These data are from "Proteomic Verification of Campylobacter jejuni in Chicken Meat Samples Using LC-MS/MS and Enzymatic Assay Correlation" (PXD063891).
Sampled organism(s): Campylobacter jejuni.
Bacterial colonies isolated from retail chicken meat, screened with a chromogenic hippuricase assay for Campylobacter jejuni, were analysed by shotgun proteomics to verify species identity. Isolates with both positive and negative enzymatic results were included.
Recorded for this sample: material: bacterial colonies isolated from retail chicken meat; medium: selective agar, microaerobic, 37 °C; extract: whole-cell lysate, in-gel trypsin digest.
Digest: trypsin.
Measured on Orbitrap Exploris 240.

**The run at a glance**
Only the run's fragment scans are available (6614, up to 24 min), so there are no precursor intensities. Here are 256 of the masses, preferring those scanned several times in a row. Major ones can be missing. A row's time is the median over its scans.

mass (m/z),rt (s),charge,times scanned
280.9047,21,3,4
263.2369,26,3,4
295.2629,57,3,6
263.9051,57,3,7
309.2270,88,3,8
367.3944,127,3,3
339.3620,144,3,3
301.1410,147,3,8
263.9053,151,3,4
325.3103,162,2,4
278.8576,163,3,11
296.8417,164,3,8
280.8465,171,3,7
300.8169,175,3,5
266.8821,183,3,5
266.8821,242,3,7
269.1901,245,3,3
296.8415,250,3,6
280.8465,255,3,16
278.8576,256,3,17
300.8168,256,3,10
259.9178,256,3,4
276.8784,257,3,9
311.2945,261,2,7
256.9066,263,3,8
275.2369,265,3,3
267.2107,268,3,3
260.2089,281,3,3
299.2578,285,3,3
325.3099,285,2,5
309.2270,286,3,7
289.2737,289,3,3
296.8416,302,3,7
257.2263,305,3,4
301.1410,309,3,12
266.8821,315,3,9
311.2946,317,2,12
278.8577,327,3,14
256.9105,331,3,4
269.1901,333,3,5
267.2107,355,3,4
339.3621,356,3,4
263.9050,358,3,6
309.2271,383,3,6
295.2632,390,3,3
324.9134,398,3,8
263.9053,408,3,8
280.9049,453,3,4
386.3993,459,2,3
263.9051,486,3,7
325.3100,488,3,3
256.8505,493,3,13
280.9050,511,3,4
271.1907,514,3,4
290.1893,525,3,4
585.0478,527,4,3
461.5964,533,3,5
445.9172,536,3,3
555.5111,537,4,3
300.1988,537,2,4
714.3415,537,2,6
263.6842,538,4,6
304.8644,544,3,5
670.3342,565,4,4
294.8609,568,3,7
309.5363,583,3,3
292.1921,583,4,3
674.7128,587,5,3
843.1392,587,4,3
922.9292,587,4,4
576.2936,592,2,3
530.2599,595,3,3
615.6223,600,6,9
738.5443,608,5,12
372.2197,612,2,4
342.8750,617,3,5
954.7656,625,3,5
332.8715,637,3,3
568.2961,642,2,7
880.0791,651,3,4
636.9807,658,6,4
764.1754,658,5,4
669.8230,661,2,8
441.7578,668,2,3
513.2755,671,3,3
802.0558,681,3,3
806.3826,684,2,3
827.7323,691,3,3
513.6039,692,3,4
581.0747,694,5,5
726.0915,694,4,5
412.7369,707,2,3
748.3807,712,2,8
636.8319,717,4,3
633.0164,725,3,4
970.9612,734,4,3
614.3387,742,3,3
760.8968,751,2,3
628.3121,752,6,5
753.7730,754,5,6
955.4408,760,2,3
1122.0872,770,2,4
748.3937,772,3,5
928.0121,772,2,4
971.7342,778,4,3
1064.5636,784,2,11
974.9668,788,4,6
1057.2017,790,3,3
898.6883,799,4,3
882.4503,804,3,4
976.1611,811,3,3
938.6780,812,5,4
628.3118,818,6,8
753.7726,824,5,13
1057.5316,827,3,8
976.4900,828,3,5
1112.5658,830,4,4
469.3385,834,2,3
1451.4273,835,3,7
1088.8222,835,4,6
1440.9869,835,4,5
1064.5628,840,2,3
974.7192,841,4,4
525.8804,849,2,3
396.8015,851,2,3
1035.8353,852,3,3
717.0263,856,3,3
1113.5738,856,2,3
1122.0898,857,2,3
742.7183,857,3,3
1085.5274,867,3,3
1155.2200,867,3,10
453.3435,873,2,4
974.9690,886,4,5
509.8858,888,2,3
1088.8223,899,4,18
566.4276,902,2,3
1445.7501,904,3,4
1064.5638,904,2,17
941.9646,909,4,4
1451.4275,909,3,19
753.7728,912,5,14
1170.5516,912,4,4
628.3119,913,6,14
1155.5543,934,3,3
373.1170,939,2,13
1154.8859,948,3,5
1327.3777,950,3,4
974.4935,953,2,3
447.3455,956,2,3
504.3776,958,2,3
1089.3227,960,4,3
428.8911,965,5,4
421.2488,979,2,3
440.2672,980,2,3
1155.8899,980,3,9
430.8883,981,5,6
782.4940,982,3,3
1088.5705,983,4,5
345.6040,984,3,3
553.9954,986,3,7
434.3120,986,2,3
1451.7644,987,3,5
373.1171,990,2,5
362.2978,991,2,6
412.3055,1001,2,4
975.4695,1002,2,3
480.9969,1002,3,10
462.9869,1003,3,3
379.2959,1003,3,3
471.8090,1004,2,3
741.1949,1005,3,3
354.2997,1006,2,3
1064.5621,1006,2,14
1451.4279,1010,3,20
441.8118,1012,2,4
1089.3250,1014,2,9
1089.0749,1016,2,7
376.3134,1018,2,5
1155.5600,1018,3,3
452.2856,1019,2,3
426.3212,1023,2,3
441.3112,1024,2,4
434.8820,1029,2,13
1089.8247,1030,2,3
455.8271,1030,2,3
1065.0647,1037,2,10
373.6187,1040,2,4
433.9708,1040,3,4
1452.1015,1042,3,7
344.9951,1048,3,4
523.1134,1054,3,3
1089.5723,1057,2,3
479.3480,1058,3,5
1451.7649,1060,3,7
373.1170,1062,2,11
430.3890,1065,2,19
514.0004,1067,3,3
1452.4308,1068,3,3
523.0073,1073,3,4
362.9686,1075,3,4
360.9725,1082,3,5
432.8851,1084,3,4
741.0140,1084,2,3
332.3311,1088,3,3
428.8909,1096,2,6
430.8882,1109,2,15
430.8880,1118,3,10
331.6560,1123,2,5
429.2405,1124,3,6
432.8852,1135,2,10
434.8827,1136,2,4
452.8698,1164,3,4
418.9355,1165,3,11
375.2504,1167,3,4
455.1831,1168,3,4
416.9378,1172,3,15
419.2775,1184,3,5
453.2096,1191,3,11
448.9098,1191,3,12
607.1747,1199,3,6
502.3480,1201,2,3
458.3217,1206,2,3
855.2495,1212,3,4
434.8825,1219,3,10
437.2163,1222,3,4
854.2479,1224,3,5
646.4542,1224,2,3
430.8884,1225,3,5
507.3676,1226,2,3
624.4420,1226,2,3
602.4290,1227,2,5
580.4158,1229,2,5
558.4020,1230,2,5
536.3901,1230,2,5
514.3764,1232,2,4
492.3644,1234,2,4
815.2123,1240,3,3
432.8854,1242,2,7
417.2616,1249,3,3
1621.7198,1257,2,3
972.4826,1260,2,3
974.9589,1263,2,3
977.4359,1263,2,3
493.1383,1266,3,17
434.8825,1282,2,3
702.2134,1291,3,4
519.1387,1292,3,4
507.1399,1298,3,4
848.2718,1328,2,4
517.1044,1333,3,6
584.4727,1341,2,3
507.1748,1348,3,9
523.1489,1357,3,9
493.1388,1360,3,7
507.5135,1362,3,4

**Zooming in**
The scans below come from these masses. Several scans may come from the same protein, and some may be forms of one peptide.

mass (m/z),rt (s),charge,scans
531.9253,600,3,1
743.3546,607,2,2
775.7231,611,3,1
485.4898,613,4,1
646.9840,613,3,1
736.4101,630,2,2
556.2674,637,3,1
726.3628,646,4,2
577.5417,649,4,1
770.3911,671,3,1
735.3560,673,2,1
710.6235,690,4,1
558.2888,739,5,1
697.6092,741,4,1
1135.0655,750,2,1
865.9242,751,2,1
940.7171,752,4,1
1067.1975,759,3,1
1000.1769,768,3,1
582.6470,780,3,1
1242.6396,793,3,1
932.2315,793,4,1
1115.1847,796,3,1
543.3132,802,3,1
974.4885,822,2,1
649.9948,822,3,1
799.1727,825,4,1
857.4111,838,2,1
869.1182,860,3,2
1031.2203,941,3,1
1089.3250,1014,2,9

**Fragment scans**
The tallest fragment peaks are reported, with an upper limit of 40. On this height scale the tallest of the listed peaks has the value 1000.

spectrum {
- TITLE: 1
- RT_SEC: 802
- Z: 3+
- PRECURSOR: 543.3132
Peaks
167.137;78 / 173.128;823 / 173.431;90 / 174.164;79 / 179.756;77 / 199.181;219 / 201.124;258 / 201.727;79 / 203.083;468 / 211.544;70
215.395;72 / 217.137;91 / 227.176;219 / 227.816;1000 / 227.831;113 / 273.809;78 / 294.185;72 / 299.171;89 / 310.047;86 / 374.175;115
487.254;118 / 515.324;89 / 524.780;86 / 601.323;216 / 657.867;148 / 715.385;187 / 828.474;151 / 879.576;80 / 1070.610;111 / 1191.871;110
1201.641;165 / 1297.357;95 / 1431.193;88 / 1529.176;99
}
Peak assignments:
* 173.128 = a2
* 201.124 = b2
* 294.185 = y2
* 374.175 = IME internal
* 601.323 = y10²⁺
* 657.867 = y11²⁺
* 715.385 = y6
* 828.474 = y7
* 1070.610 = y9
* 1201.641 = y10
Shortlist: {"TVIIMELIHNVAFK": "99%"}

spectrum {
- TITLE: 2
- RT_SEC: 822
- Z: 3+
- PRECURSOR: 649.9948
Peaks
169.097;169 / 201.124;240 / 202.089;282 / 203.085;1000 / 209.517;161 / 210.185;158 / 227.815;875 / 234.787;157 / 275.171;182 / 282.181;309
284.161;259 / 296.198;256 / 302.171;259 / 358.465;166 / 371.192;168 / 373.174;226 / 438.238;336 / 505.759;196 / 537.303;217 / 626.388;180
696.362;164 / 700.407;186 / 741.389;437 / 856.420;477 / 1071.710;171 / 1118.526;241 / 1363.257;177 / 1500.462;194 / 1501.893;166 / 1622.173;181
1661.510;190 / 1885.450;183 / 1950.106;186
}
Peak assignments:
* 201.124 = y2-NH3
* 275.171 = y3
* 284.161 = b3-H2O
* 302.171 = b3
* 438.238 = y4
* 537.303 = y5
* 741.389 = y7
* 856.420 = y8
* 1118.526 = y10
Shortlist: {"TSLLSLSQDFDGFVYGAK": "90%"}

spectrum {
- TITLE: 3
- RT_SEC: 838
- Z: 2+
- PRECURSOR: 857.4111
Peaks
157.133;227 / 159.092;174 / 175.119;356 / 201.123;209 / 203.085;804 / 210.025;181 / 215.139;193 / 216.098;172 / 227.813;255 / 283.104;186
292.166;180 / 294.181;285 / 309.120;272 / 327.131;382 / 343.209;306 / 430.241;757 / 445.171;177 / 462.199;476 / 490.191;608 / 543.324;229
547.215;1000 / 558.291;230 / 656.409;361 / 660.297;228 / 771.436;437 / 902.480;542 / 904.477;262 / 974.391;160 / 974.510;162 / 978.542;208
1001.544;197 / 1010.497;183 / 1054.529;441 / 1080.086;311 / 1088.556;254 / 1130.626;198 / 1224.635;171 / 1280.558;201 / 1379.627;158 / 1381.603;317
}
Peak assignments:
* 294.181 = y2
* 309.120 = b3-H2O
* 327.131 = b3
* 462.199 = a4
* 490.191 = b4
* 547.215 = b5
* 558.291 = y4
* 660.297 = b6
* 1054.529 = y8
* 1224.635 = y10
Shortlist: {"(-17.03)-QTNYGLYLGYTYKF": "90%"}

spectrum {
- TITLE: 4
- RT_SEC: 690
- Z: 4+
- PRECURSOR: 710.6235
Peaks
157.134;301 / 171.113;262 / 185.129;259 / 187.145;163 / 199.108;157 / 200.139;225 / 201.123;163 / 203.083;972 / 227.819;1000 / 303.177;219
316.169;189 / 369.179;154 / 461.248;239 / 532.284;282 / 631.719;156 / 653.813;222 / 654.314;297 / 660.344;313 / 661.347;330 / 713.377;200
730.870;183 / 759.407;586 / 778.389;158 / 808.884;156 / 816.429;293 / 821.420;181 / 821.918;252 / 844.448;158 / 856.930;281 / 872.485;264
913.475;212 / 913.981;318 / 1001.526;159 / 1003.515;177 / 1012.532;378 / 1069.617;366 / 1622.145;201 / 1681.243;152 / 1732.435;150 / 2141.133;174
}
Peak assignments:
* 713.377 = y12²⁺
* 816.429 = b8
* 821.420 = y14²⁺
* 821.918 = y14²⁺ iso1
* 856.930 = y15²⁺
* 913.475 = b9
* 1003.515 = b19²⁺
* 1012.532 = y18²⁺
Shortlist: {"IPSAVGYQPTLASEMGKFQERITSTK": "60%", "none of these": "40%"}

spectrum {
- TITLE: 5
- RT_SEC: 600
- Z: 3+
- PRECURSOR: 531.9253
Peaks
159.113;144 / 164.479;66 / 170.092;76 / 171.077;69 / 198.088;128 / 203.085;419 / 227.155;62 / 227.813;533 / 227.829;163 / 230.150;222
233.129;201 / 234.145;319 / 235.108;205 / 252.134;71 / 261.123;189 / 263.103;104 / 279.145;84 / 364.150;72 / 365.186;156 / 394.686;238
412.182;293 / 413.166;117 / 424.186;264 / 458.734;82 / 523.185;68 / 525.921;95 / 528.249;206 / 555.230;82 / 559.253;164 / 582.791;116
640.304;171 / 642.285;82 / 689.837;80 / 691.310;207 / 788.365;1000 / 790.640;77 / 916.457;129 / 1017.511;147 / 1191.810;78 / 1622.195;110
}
Peak assignments:
* 198.088 = b2-H2O
* 230.150 = TK internal
* 233.129 = PY-CO internal
* 234.145 = y2
* 235.108 = DF-CO internal
* 261.123 = PY internal
* 263.103 = DF internal
* 364.150 = DFT internal
* 365.186 = y3
* 394.686 = y6²⁺
* 412.182 = b4-H2O
* 413.166 = b4-NH3
* 424.186 = PYY internal
* 458.734 = y7²⁺
* 525.921 = precursor-H2O³⁺
* 528.249 = y4
* 555.230 = PYYM internal
* 559.253 = b5-H2O
* 582.791 = y9²⁺
* 640.304 = y10²⁺
* 689.837 = y11²⁺
* 691.310 = y5
* 788.365 = y6
* 916.457 = y7
* 1017.511 = y8
Shortlist: {"QSVDFTKPYYMSK": "99%"}

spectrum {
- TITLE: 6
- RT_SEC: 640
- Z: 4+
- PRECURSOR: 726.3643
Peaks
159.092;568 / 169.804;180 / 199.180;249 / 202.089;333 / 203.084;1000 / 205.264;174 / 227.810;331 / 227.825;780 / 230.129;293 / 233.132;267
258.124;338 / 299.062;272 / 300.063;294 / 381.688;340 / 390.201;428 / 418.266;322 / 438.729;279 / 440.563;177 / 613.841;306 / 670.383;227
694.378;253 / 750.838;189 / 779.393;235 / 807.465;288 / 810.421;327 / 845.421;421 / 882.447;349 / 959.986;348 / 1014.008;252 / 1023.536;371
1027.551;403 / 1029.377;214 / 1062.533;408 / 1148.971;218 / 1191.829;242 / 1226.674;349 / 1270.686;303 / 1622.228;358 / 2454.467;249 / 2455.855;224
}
Peak assignments:
* 159.092 = imm W
* 230.129 = a2
* 258.124 = b2
* 381.688 = b6-NH3²⁺
* 390.201 = b6²⁺
* 418.266 = y4
* 438.729 = b7²⁺
* 694.378 = y6
* 779.393 = b6
* 807.465 = y7
* 882.447 = y23³⁺
* 1014.008 = y18²⁺
* 1023.536 = y9
* 1062.533 = y19²⁺
Shortlist: {"WAIHRDPPAFEDQSTKSEIFETGIK": "90%"}

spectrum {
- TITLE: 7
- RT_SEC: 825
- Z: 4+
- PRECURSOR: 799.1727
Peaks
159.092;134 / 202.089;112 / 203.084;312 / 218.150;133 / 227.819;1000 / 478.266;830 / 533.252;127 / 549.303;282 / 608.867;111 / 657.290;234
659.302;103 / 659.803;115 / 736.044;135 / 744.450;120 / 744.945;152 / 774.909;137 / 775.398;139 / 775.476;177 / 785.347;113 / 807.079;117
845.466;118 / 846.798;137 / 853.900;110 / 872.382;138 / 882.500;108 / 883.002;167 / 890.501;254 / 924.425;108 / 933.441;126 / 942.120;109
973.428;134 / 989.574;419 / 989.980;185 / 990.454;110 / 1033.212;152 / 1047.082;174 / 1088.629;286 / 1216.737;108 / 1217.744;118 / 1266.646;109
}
Peak assignments: none made
Shortlist: none found

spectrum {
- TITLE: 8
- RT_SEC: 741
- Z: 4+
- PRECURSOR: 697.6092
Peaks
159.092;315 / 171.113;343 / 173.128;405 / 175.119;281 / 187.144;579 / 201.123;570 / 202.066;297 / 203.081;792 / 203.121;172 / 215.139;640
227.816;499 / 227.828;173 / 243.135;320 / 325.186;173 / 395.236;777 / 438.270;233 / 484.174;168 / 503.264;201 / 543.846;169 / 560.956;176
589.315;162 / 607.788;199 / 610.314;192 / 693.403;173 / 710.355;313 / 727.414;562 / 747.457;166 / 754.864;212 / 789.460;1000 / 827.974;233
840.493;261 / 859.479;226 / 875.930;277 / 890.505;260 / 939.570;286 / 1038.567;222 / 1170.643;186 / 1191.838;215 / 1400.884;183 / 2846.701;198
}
Peak assignments:
* 175.119 = y1
* 215.139 = a2
* 243.135 = b2
* 395.236 = y6²⁺
* 789.460 = y6
* 875.930 = b15²⁺
* 890.505 = y7
Shortlist: {"IEGDFNTHKFLLGYDFTPEIFKR": "60%", "none of these": "40%"}

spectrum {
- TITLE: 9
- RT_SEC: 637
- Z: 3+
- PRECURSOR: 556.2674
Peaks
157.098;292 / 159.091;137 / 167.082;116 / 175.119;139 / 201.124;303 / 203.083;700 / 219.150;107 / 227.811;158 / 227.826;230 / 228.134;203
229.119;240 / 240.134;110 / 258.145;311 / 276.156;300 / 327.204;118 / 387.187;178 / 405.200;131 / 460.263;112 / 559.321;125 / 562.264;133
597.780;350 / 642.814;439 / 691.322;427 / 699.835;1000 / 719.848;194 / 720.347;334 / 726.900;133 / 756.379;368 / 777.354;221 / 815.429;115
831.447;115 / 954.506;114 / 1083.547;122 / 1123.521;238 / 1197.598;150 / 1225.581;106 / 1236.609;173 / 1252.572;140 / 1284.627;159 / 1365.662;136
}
Peak assignments:
* 175.119 = y1
* 201.124 = a2
* 229.119 = b2
* 460.263 = y3
* 562.264 = y10²⁺
* 597.780 = y11²⁺
* 719.848 = y13²⁺
* 720.347 = y13²⁺ iso1
* 777.354 = y14²⁺
* 1123.521 = y10
Shortlist: {"IDMIASAMSATDERR": "90%"}

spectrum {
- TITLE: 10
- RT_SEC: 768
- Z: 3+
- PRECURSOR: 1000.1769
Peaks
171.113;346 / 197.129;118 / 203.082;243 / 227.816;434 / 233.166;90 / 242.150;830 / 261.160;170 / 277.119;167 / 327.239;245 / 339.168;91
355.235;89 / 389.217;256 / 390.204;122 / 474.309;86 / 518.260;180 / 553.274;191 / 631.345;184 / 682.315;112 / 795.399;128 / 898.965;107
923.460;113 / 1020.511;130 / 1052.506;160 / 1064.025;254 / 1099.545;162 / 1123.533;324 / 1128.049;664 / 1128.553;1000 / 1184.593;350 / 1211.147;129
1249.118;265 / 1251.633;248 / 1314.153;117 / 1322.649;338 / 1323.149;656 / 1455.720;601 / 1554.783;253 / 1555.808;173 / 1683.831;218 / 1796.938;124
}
Peak assignments:
* 171.113 = b2
* 233.166 = IF-CO internal
* 242.150 = b3
* 261.160 = IF internal
* 277.119 = FE internal
* 327.239 = a4
* 355.235 = b4
* 389.217 = GAIF internal
* 390.204 = y3
* 553.274 = y4
* 631.345 = b6
* 682.315 = y5
* 795.399 = y6
* 898.965 = y15²⁺
* 923.460 = y7
* 1020.511 = y17²⁺
* 1052.506 = y8
* 1064.025 = y18²⁺
* 1099.545 = y19²⁺
* 1123.533 = y9
* 1128.049 = y20²⁺
* 1128.553 = y20²⁺ iso1
* 1184.593 = y21²⁺
* 1249.118 = y22²⁺
* 1251.633 = y10
* 1322.649 = y23²⁺
* 1323.149 = y23²⁺ iso1
* 1455.720 = y12
* 1554.783 = y13
* 1683.831 = y14
* 1796.938 = y15
Shortlist: {"IGAIFELGASNEIEVGFKAEQIEYNTR": "99%"}

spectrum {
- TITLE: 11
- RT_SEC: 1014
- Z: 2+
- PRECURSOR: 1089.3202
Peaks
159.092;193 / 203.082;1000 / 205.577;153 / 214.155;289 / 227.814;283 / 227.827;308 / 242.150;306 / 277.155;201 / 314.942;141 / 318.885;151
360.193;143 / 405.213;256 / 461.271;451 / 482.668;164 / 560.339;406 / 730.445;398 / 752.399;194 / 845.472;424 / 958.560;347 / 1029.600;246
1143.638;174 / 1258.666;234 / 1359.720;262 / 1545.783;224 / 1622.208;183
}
Peak assignments: none made
Shortlist: unknown

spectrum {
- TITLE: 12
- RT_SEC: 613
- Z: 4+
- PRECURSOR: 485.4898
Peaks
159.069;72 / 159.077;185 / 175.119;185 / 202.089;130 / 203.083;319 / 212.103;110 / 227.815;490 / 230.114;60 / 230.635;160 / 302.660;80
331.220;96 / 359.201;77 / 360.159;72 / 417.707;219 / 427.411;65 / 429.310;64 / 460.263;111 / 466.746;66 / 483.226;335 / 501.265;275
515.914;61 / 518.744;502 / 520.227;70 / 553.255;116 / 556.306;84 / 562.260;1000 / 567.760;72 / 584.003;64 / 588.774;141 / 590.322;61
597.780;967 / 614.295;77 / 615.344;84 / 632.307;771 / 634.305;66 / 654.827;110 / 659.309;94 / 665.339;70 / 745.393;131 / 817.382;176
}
Compared with scan 9, this peptide measures about 272.15 Da heavier. Recurring here: that scan's y1, y3, y10²⁺ and y11²⁺. Shifted by that mass: scan 9's b2 to 501.265 (b5 here).
Peak assignments:
* 159.077 = AS internal
* 175.119 = y1
* 203.083 = AM internal
* 212.103 = ASA-H2O internal
* 230.114 = ASA internal
* 230.635 = y3²⁺
* 331.220 = y2
* 360.159 = IDM internal
* 417.707 = y7²⁺
* 460.263 = y3
* 483.226 = y8²⁺
* 501.265 = b5
* 518.744 = y9²⁺
* 553.255 = y10-H2O²⁺
* 562.260 = y10²⁺
* 588.774 = y11-H2O²⁺
* 597.780 = y11²⁺
* 614.295 = b6-H2O
* 632.307 = b6
* 659.309 = y5-NH3
* 745.393 = b7
* 817.382 = y7-NH3
Shortlist: {"SGKIDMIASAMSATDERR": "98%"}

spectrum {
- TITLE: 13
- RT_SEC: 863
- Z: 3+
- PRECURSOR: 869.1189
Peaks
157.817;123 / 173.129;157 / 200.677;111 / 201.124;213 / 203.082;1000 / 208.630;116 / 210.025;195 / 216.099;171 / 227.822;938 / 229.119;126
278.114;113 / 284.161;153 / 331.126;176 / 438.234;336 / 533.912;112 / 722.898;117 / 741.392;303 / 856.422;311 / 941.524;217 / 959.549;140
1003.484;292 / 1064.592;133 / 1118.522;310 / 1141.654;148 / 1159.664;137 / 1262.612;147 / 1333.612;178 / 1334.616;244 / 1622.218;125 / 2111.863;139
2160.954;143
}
Relative to scan 2, the neutral mass is about 657.37 Da heavier. Shared peaks include scan 2's y4, y7, y8 and y10. Shifted by that mass: scan 2's b3 to 959.549 (b9 here).
Peak assignments:
* 201.124 = y2-NH3
* 284.161 = b3-H2O
* 331.126 = SQD internal
* 438.234 = y4
* 741.392 = y7
* 856.422 = y8
* 941.524 = b9-H2O
* 959.549 = b9
* 1003.484 = y9
* 1118.522 = y10
* 1141.654 = b11-H2O
* 1159.664 = b11
* 1333.612 = y12
* 1334.616 = y12 iso1
Shortlist: {"TSIDLKTSLLSLSQDFDGFVYGAK": "90%"}

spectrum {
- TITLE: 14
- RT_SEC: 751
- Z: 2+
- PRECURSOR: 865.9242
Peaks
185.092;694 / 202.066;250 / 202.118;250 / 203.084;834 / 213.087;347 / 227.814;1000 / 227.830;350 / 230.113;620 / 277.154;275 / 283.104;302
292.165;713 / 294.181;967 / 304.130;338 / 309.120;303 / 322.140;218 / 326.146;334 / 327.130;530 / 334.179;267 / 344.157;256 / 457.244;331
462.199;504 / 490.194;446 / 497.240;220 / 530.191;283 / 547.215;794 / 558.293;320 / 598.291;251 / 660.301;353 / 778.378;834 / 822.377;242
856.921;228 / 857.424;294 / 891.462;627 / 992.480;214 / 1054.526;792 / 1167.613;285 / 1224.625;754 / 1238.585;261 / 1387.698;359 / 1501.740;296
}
Relative to scan 3, the neutral mass is about 17.03 Da heavier. The peaks in common include scan 3's y2, y4, y8 and y10. Moved by the same mass: that scan's b3 to 344.157.
Peak assignments:
* 202.118 = a2
* 213.087 = b2-NH3
* 230.113 = b2
* 277.154 = y2-NH3
* 292.165 = YK internal
* 294.181 = y2
* 304.130 = GYT-H2O internal
* 322.140 = GYT internal
* 326.146 = b3-H2O
* 327.130 = b3-NH3
* 334.179 = YGL internal
* 344.157 = b3
* 457.244 = y3
* 490.194 = b4-NH3
* 497.240 = YGLY internal
* 547.215 = b5-NH3
* 558.293 = y4
* 660.301 = b6-NH3
* 778.378 = y6
* 822.377 = b7-H2O
* 856.921 = precursor-H2O²⁺
* 857.424 = precursor-H2O²⁺ iso1
* 891.462 = y7
* 992.480 = b9-H2O
* 1054.526 = y8
* 1167.613 = y9
* 1224.625 = y10
* 1387.698 = y11
* 1501.740 = y12
Shortlist: {"QTNYGLYLGYTYKF": "99%"}

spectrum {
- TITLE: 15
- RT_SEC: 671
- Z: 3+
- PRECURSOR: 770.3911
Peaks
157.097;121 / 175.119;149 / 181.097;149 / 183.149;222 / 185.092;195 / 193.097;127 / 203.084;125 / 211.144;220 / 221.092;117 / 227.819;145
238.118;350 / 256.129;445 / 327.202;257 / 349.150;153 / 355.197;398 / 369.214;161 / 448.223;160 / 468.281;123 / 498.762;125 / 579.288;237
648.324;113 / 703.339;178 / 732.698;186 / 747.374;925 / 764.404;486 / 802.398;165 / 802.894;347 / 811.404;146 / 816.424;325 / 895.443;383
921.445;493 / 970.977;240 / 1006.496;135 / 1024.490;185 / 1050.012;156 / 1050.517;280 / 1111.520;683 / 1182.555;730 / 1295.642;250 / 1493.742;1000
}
Peak assignments:
* 157.097 = VG internal
* 175.119 = y1
* 183.149 = a2
* 185.092 = PS internal
* 193.097 = GY-CO internal
* 211.144 = b2
* 221.092 = GY internal
* 238.118 = PSA-H2O internal
* 256.129 = PSA internal
* 349.150 = GYQ internal
* 355.197 = PSAV internal
* 369.214 = b4
* 448.223 = y7²⁺
* 468.281 = b5
* 579.288 = y4
* 648.324 = y11²⁺
* 732.698 = y20³⁺
* 747.374 = y13²⁺
* 764.404 = y6
* 802.398 = y14-H2O²⁺
* 802.894 = y14-NH3²⁺
* 811.404 = y14²⁺
* 816.424 = b8
* 895.443 = y7
* 921.445 = y16²⁺
* 970.977 = y17²⁺
* 1006.496 = y18²⁺
* 1024.490 = y8
* 1050.012 = y19²⁺
* 1050.517 = y19²⁺ iso1
* 1111.520 = y9
* 1182.555 = y10
* 1295.642 = y11
* 1493.742 = y13
Shortlist: {"IPSAVGYQPTLASEMGKFQER": "99%"}

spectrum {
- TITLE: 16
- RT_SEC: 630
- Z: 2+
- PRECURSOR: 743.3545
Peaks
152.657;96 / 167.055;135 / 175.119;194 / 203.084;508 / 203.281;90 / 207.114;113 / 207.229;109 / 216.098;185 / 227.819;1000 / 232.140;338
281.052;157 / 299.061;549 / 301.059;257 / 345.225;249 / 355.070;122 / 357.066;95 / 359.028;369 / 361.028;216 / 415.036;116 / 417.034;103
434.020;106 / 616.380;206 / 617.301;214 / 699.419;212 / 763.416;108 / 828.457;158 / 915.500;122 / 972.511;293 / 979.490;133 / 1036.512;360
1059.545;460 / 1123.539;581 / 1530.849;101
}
Peak assignments:
* 175.119 = y1
* 207.114 = a2
* 232.140 = y2
* 345.225 = y3
* 616.380 = y6
* 617.301 = y12-H2O²⁺
* 699.419 = y7-CH4SO
* 763.416 = y7
* 828.457 = y8-CH4SO
* 972.511 = y10-CH4SO
* 979.490 = y9
* 1036.512 = y10
* 1059.545 = y11-CH4SO
* 1123.539 = y11
Shortlist: {"FSQSGSEM(+15.99)SALLGR": "99%"}

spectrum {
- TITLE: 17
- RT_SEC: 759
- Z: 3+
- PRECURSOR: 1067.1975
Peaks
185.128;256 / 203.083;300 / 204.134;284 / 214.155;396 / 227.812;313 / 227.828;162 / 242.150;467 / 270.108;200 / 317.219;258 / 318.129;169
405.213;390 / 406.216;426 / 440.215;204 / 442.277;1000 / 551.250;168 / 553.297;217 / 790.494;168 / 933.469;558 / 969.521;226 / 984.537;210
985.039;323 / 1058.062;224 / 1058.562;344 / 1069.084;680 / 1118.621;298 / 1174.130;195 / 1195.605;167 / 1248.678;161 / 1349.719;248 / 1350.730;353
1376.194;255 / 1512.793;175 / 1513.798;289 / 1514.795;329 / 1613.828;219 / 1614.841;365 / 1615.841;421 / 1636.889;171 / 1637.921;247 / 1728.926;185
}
Peak assignments:
* 204.134 = y2
* 551.250 = y5
* 933.469 = y9
Shortlist: {"FSQSGSEMSALLGRIPSAVGYQPTLASEMGK": "60%", "none of these": "40%"}

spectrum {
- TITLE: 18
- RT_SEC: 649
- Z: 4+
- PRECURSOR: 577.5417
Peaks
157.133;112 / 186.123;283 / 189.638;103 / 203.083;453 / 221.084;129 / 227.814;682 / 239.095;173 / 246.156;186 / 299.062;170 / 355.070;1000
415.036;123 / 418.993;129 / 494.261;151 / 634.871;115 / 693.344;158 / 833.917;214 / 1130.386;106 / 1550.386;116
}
Peak assignments: none made
Shortlist: unknown

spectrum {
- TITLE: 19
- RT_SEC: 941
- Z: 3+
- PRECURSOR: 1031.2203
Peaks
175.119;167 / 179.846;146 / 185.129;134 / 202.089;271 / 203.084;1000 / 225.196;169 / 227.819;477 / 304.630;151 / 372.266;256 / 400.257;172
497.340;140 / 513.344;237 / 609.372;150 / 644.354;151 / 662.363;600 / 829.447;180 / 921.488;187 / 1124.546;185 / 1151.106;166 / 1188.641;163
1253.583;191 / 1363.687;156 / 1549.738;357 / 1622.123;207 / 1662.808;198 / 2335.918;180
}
Peak assignments: none made
Shortlist: not identified

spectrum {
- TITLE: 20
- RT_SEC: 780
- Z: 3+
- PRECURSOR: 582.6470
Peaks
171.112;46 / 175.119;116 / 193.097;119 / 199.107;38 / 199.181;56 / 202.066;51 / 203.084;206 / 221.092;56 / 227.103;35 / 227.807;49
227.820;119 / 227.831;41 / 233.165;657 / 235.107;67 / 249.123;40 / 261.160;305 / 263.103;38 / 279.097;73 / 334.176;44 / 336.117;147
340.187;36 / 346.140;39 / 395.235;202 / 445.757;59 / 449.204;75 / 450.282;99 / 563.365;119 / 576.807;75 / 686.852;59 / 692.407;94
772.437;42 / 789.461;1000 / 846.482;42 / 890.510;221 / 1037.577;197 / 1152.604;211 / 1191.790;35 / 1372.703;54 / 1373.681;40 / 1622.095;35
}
Peak assignments:
* 171.112 = LG internal
* 175.119 = y1
* 193.097 = GY-CO internal
* 199.107 = TP internal
* 221.092 = GY internal
* 227.103 = PE internal
* 233.165 = a2
* 235.107 = DF-CO internal
* 249.123 = FT internal
* 261.160 = b2
* 263.103 = DF internal
* 279.097 = YD internal
* 334.176 = LGY internal
* 336.117 = GYD internal
* 340.187 = PEI internal
* 395.235 = y6²⁺
* 445.757 = y7²⁺
* 449.204 = LGYD internal
* 450.282 = y3
* 563.365 = y4
* 576.807 = y9²⁺
* 686.852 = y11²⁺
* 692.407 = y5
* 772.437 = y6-NH3
* 789.461 = y6
* 890.510 = y7
* 1037.577 = y8
* 1152.604 = y9
Shortlist: {"FLLGYDFTPEIFKR": "99%"}

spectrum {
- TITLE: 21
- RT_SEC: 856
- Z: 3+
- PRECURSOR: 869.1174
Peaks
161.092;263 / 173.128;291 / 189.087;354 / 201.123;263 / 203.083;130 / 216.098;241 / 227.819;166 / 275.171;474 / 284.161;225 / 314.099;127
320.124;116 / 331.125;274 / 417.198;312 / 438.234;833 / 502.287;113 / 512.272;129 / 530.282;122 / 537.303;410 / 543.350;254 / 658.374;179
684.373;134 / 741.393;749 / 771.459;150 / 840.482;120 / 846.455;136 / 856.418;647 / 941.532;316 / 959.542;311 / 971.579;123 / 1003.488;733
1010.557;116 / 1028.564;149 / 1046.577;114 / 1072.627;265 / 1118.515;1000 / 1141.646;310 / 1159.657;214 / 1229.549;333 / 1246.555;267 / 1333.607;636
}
The same precursor as scan 13 and at about the same time. Shared peaks include that scan's b9, b11, y4, y7, y8, y9, y10 and y12.
Peak assignments:
* 161.092 = a2
* 189.087 = b2
* 201.123 = y2-NH3
* 216.098 = SQ internal
* 275.171 = y3
* 284.161 = b3-H2O
* 320.124 = FDG internal
* 331.125 = SQD internal
* 417.198 = b4
* 438.234 = y4
* 502.287 = a5
* 512.272 = b5-H2O
* 530.282 = b5
* 537.303 = y5
* 658.374 = b6
* 684.373 = y6
* 741.393 = y7
* 846.455 = b8
* 856.418 = y8
* 941.532 = b9-H2O
* 959.542 = b9
* 1003.488 = y9
* 1072.627 = b10
* 1118.515 = y10
* 1141.646 = b11-H2O
* 1159.657 = b11
* 1229.549 = y11-NH3
* 1333.607 = y12
Shortlist: {"TSIDLKTSLLSLSQDFDGFVYGAK": "99%"}

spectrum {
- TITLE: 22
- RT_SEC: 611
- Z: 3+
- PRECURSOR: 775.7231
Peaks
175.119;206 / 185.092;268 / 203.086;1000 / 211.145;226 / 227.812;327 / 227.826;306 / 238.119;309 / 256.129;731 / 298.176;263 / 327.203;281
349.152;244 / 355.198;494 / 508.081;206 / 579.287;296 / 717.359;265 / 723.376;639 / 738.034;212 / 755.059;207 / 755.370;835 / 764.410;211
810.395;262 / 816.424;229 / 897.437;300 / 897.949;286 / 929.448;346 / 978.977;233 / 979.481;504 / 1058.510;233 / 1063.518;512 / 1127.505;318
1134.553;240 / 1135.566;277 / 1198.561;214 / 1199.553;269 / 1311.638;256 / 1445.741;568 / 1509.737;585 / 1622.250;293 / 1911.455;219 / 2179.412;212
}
Relative to scan 15, this peptide measures about 16.00 Da heavier. Shared peaks include scan 15's b2, b8, y1, y4 and y6. Shifted by that mass, divided by the ion's charge: scan 15's y9 to 1127.505, y10 to 1198.561, y11 to 1311.638, y13 to 1509.737, y13²⁺ to 755.370.
Peak assignments:
* 175.119 = y1
* 211.145 = b2
* 238.119 = PSA-H2O internal
* 256.129 = PSA internal
* 298.176 = b3
* 349.152 = GYQ internal
* 355.198 = PSAV internal
* 579.287 = y4
* 723.376 = y13-CH4SO²⁺
* 755.370 = y13²⁺
* 764.410 = y6
* 810.395 = y14-H2O²⁺
* 816.424 = b8
* 929.448 = y16²⁺
* 978.977 = y17²⁺
* 979.481 = y17²⁺ iso1
* 1063.518 = y9-CH4SO
* 1127.505 = y9
* 1134.553 = y10-CH4SO
* 1198.561 = y10
* 1311.638 = y11
* 1445.741 = y13-CH4SO
* 1509.737 = y13
Shortlist: {"IPSAVGYQPTLASEM(+15.99)GKFQER": "99%"}

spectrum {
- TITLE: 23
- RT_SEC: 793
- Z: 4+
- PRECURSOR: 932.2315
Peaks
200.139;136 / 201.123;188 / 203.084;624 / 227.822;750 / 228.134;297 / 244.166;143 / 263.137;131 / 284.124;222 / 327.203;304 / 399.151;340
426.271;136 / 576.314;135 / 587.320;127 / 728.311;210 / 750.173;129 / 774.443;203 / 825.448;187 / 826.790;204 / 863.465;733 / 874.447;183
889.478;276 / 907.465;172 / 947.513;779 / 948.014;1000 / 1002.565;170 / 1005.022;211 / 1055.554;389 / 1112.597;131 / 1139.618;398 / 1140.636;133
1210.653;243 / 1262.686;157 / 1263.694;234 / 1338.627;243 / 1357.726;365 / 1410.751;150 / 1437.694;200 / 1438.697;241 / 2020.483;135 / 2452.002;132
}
Peak assignments:
* 284.124 = PAD internal
* 327.203 = VLN internal
* 399.151 = PADD internal
* 587.320 = PATVFA internal
* 774.443 = y7
* 825.448 = b9-H2O
* 863.465 = y16²⁺
* 874.447 = y25³⁺
* 889.478 = y8
* 907.465 = y26³⁺
* 947.513 = y18²⁺
* 948.014 = y18²⁺ iso1
* 1002.565 = y9
* 1005.022 = y19²⁺
* 1055.554 = y20²⁺
* 1139.618 = y10
* 1210.653 = y11
* 1357.726 = y12
Shortlist: {"GSITSVQAVYVPADDLTDPAPATVFAHLDATTVLNR": "90%"}

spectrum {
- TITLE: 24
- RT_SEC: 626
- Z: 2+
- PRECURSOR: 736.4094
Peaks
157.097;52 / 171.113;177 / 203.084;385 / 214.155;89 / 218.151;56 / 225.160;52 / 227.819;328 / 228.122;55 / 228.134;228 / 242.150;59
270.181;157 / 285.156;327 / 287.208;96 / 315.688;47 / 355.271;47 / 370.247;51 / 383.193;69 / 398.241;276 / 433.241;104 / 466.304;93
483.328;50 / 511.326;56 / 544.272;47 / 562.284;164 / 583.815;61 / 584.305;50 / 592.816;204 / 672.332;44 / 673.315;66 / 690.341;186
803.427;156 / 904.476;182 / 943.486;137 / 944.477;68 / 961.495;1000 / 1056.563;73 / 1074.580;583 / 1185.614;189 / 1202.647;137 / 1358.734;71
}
Peak assignments:
* 157.097 = GV internal
* 171.113 = b2
* 214.155 = QL-CO internal
* 218.151 = y2
* 228.134 = VQ internal
* 242.150 = QL internal
* 270.181 = b3
* 285.156 = GVQ internal
* 370.247 = a4
* 398.241 = b4
* 433.241 = y4
* 483.328 = a5
* 511.326 = b5
* 544.272 = y5-H2O
* 562.284 = y5
* 592.816 = y11-H2O²⁺
* 672.332 = y6-H2O
* 673.315 = y6-NH3
* 690.341 = y6
* 803.427 = y7
* 904.476 = y8
* 943.486 = y9-H2O
* 944.477 = y9-NH3
* 961.495 = y9
* 1056.563 = y10-H2O
* 1074.580 = y10
* 1185.614 = y11-NH3
* 1202.647 = y11
* 1358.734 = y13
Shortlist: {"IGVQLGTLQENTAK": "99%"}

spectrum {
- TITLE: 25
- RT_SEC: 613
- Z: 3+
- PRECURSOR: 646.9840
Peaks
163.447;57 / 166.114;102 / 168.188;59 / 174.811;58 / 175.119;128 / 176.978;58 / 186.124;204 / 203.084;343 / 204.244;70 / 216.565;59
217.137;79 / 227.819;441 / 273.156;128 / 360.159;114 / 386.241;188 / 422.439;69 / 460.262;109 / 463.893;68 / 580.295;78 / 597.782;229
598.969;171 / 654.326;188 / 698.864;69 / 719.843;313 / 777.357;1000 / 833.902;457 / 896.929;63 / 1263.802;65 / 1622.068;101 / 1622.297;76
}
The same neutral mass as scan 12, in a different charge state and at about the same time. Shared peaks include that scan's y1, y3 and y11²⁺.
Peak assignments:
* 166.114 = y2²⁺
* 175.119 = y1
* 186.124 = GK internal
* 203.084 = AM internal
* 273.156 = b3
* 360.159 = IDM internal
* 386.241 = b4
* 460.262 = y3
* 597.782 = y11²⁺
* 598.969 = y16³⁺
* 654.326 = y12²⁺
* 719.843 = y13²⁺
* 777.357 = y14²⁺
* 833.902 = y15²⁺
Shortlist: {"SGKIDMIASAMSATDERR": "90%"}

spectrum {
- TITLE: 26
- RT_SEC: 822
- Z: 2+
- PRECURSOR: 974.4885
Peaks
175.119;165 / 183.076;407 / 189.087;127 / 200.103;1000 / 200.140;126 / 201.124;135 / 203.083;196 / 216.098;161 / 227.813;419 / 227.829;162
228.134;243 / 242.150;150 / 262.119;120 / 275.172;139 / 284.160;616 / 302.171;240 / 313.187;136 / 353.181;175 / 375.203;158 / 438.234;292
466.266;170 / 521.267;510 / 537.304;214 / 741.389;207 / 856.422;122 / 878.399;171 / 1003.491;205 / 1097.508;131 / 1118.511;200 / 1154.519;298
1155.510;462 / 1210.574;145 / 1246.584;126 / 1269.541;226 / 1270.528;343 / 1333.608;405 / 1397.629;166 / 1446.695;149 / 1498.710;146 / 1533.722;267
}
Same neutral mass as scan 2, in a different charge state and at about the same time. Shared peaks include scan 2's b3, y3, y4, y5, y7, y8 and y10.
Peak assignments:
* 189.087 = b2
* 200.140 = y2-H2O
* 201.124 = y2-NH3
* 275.172 = y3
* 284.160 = b3-H2O
* 302.171 = b3
* 438.234 = y4
* 537.304 = y5
* 741.389 = y7
* 856.422 = y8
* 1003.491 = y9
* 1118.511 = y10
* 1246.584 = y11
* 1333.608 = y12
* 1446.695 = y13
* 1533.722 = y14
Shortlist: {"TSLLSLSQDFDGFVYGAK": "99%"}

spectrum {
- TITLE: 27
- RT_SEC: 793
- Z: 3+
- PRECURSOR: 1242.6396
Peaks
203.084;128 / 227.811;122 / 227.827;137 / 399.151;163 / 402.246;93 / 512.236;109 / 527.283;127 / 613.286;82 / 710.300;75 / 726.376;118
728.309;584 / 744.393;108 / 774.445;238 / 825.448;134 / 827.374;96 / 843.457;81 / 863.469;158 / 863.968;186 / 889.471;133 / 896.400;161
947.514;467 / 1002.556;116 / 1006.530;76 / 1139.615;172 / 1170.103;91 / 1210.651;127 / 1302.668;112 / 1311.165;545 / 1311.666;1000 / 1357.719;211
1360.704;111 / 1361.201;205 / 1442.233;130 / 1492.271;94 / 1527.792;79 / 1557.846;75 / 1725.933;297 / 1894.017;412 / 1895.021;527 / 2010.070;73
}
The same neutral mass as scan 23, at another charge and at about the same time. Shared peaks include that scan's y7, y8, y9, y10, y11, y12, y16²⁺ and y18²⁺.
Peak assignments:
* 399.151 = PADD internal
* 402.246 = y3
* 512.236 = PADDL internal
* 527.283 = b6-H2O
* 613.286 = PADDLT internal
* 726.376 = b8-H2O
* 744.393 = b8
* 774.445 = y7
* 825.448 = b9-H2O
* 843.457 = b9
* 863.469 = y16²⁺
* 863.968 = y16²⁺ iso1
* 889.471 = y8
* 947.514 = y18²⁺
* 1002.556 = y9
* 1006.530 = b10
* 1139.615 = y10
* 1210.651 = y11
* 1302.668 = y25-NH3²⁺
* 1311.165 = y25²⁺
* 1311.666 = y25²⁺ iso1
* 1357.719 = y12
* 1360.704 = y26²⁺
* 1361.201 = y26²⁺ iso1
* 1442.233 = y27²⁺
* 1557.846 = y14
* 1725.933 = y16
* 1894.017 = y18
* 1895.021 = y18 iso1
Shortlist: {"GSITSVQAVYVPADDLTDPAPATVFAHLDATTVLNR": "90%"}

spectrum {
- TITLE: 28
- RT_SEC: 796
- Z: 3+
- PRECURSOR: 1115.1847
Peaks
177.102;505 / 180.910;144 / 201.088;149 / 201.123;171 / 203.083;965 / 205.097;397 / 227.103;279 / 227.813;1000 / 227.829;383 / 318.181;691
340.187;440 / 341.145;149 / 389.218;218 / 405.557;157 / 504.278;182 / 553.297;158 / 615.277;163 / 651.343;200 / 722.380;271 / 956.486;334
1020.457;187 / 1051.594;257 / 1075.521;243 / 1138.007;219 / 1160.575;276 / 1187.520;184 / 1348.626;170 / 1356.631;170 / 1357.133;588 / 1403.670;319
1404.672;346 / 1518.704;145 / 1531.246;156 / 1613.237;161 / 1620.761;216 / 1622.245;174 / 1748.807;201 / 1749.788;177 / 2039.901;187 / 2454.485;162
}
Peak assignments:
* 177.102 = a2
* 205.097 = b2
* 318.181 = b3
* 340.187 = PEL internal
* 341.145 = ENP internal
* 389.218 = b4
* 504.278 = y4
* 615.277 = b6-NH3
* 651.343 = y5
* 722.380 = y6
* 956.486 = y8
* 1020.457 = y18²⁺
* 1160.575 = y10
* 1356.631 = y24²⁺
* 1403.670 = y13
* 1404.672 = y13 iso1
* 1518.704 = y14
* 2039.901 = y18
Shortlist: {"GFLAENPELVSFYQETDGGEGFSFAFDKNK": "90%"}

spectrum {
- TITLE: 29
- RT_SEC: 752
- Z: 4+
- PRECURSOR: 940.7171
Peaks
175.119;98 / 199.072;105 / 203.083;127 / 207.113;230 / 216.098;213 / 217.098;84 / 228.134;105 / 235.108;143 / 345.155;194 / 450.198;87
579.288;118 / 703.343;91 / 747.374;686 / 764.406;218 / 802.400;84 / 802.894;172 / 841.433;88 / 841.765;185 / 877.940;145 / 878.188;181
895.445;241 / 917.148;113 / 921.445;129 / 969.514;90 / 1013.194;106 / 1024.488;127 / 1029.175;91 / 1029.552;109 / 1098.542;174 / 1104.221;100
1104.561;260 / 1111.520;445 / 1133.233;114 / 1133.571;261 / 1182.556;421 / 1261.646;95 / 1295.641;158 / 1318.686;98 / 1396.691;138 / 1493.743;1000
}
Compared with scan 15, this peptide measures about 1450.69 Da heavier. Shared peaks include that scan's y7, y8, y9, y10, y11, y13, y13²⁺ and y16²⁺.
Peak assignments:
* 175.119 = y1
* 207.113 = a2
* 216.098 = SQ internal
* 217.098 = b2-H2O
* 228.134 = AVG internal
* 235.108 = b2
* 345.155 = b3-H2O
* 450.198 = b4
* 579.288 = y4
* 747.374 = y13²⁺
* 764.406 = y6
* 802.400 = y14-H2O²⁺
* 802.894 = y14-NH3²⁺
* 841.433 = y23³⁺
* 841.765 = y23³⁺ iso1
* 895.445 = y7
* 921.445 = y16²⁺
* 969.514 = y27³⁺
* 1013.194 = y28³⁺
* 1024.488 = y8
* 1098.542 = y20²⁺
* 1104.221 = y31³⁺
* 1104.561 = y31³⁺ iso1
* 1111.520 = y9
* 1133.233 = y32³⁺
* 1133.571 = y32³⁺ iso1
* 1182.556 = y10
* 1261.646 = y23²⁺
* 1295.641 = y11
* 1396.691 = y12
* 1493.743 = y13
Shortlist: {"FSQSGSEMSALLGRIPSAVGYQPTLASEMGKFQER": "99%"}

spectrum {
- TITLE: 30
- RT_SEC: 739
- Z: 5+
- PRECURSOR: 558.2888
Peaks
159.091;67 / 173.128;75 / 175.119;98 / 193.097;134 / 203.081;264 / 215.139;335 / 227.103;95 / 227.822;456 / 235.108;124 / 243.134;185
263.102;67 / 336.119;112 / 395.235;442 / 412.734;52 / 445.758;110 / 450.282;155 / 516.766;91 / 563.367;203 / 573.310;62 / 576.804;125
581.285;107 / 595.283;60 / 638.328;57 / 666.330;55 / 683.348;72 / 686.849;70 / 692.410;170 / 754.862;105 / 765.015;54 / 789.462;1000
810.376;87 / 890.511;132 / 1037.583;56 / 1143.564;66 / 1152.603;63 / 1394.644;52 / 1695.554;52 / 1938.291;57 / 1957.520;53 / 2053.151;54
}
Against scan 20, this peptide measures about 1041.49 Da heavier. Recurring here: scan 20's y6, y6²⁺, y7, y7²⁺, y8, y9, y9²⁺ and y11²⁺.
Peak assignments:
* 175.119 = y1
* 215.139 = a2
* 227.103 = PE internal
* 235.108 = DF-CO internal
* 243.134 = b2
* 263.102 = DF internal
* 336.119 = GYD internal
* 395.235 = y6²⁺
* 445.758 = y7²⁺
* 450.282 = y3
* 563.367 = y4
* 576.804 = y9²⁺
* 595.283 = b10²⁺
* 686.849 = y11²⁺
* 692.410 = y5
* 789.462 = y6
* 890.511 = y7
* 1037.583 = y8
* 1152.603 = y9
Shortlist: {"IEGDFNTHKFLLGYDFTPEIFKR": "99%"}

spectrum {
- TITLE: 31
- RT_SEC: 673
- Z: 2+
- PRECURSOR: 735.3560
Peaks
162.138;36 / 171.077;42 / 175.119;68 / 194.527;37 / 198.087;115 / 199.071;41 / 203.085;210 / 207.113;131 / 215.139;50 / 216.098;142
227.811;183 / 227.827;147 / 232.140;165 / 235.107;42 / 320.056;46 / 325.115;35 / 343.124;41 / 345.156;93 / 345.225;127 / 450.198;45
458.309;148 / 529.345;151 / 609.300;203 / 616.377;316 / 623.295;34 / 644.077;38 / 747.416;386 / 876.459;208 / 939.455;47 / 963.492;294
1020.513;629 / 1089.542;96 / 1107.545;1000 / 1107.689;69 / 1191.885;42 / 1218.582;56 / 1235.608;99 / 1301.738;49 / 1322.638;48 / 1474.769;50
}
Against scan 16, the neutral mass is about 16.00 Da lighter. Recurring here: that scan's y1, y2, y3 and y6. Moved by the same mass: scan 16's y7 to 747.416, y9 to 963.492, y10 to 1020.513, y11 to 1107.545.
Peak assignments:
* 175.119 = y1
* 198.087 = SQ-H2O internal
* 207.113 = a2
* 216.098 = SQ internal
* 232.140 = y2
* 235.107 = b2
* 345.156 = b3-H2O
* 345.225 = y3
* 450.198 = b4
* 458.309 = y4
* 529.345 = y5
* 609.300 = y12-H2O²⁺
* 616.377 = y6
* 747.416 = y7
* 876.459 = y8
* 963.492 = y9
* 1020.513 = y10
* 1089.542 = y11-H2O
* 1107.545 = y11
* 1218.582 = y12-NH3
* 1235.608 = y12
* 1322.638 = y13
Shortlist: {"FSQSGSEMSALLGR": "99%"}

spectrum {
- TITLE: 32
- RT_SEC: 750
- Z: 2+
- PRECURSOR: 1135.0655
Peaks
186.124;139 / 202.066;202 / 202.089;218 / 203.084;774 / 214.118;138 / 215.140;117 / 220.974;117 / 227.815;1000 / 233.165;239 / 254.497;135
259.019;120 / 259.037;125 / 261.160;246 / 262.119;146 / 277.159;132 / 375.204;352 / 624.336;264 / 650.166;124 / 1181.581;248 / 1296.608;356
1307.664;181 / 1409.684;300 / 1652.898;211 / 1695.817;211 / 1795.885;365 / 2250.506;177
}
Peak assignments:
* 233.165 = a2
* 261.160 = b2
* 375.204 = b3
* 624.336 = y5
* 1181.581 = y10
* 1296.608 = y11
* 1409.684 = y12
* 1795.885 = y16
Shortlist: {"IFNVTGDLIDEGEEISFDKK": "90%"}

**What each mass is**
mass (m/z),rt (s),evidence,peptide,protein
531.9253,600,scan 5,QSVDFTKPYYMSK,hisJ
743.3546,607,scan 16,FSQSGSEM(+15.99)SALLGR,atpD
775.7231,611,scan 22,IPSAVGYQPTLASEM(+15.99)GKFQER,atpD
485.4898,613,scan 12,SGKIDMIASAMSATDERR,hisJ
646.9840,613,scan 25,SGKIDMIASAMSATDERR,hisJ
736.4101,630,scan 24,IGVQLGTLQENTAK,hisJ
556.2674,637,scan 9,IDMIASAMSATDERR,hisJ
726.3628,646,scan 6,WAIHRDPPAFEDQSTKSEIFETGIK,atpD
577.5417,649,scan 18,unassigned,-
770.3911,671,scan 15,IPSAVGYQPTLASEMGKFQER,atpD
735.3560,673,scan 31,FSQSGSEMSALLGR,atpD
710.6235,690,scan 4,IPSAVGYQPTLASEMGKFQERITSTK (uncertain),"atpD, if the peptide is right"
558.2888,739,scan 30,IEGDFNTHKFLLGYDFTPEIFKR,Porin family protein (A0AAW5EE74)
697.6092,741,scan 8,IEGDFNTHKFLLGYDFTPEIFKR (uncertain),"Porin family protein (A0AAW5EE74), if the peptide is right"
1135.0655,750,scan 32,IFNVTGDLIDEGEEISFDKK,atpD
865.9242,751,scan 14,QTNYGLYLGYTYKF,Porin family protein (A0AAW5EE74)
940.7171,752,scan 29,FSQSGSEMSALLGRIPSAVGYQPTLASEMGKFQER,atpD
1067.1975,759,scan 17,FSQSGSEMSALLGRIPSAVGYQPTLASEMGK (uncertain),"atpD, if the peptide is right"
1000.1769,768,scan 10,IGAIFELGASNEIEVGFKAEQIEYNTR,Porin family protein (A0AAW5EE74)
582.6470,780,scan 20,FLLGYDFTPEIFKR,Porin family protein (A0AAW5EE74)
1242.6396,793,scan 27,GSITSVQAVYVPADDLTDPAPATVFAHLDATTVLNR,atpD
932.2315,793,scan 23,GSITSVQAVYVPADDLTDPAPATVFAHLDATTVLNR,atpD
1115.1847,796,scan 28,GFLAENPELVSFYQETDGGEGFSFAFDKNK,hisJ
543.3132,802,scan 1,TVIIMELIHNVAFK,atpD
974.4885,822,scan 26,TSLLSLSQDFDGFVYGAK,Porin family protein (A0AAW5EE74)
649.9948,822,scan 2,TSLLSLSQDFDGFVYGAK,Porin family protein (A0AAW5EE74)
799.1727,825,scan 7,unassigned,-
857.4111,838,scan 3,(-17.03)-QTNYGLYLGYTYKF,Porin family protein (A0AAW5EE74)
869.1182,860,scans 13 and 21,TSIDLKTSLLSLSQDFDGFVYGAK,Porin family protein (A0AAW5EE74)
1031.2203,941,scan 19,unassigned,-
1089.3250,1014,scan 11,unassigned,-

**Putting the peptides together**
- Scans 1, 6, 15, 16, 22, 23, 27, 29, 31 and 32: 7 peptides of ATP synthase subunit beta (atpD, Q0PC30). These scans cover residues 90-134, 159-172, 251-285 and 292-327 of its 465 residues. Scans 4 and 17 may belong here too.
- Scans 2, 3, 10, 13, 14, 20, 21, 26 and 30: 6 peptides of Porin family protein (LZC39_16235, A0AAW5EE74). These scans cover residues 16-38, 52-102 and 118-131 of its 131 residues. Scan 8 may belong here too.
- Scans 5, 9, 12, 24, 25 and 28: 5 peptides of Probable histidine-binding protein (hisJ, Q46125). These scans cover residues 93-123, 146-159 and 196-225 of its 256 residues.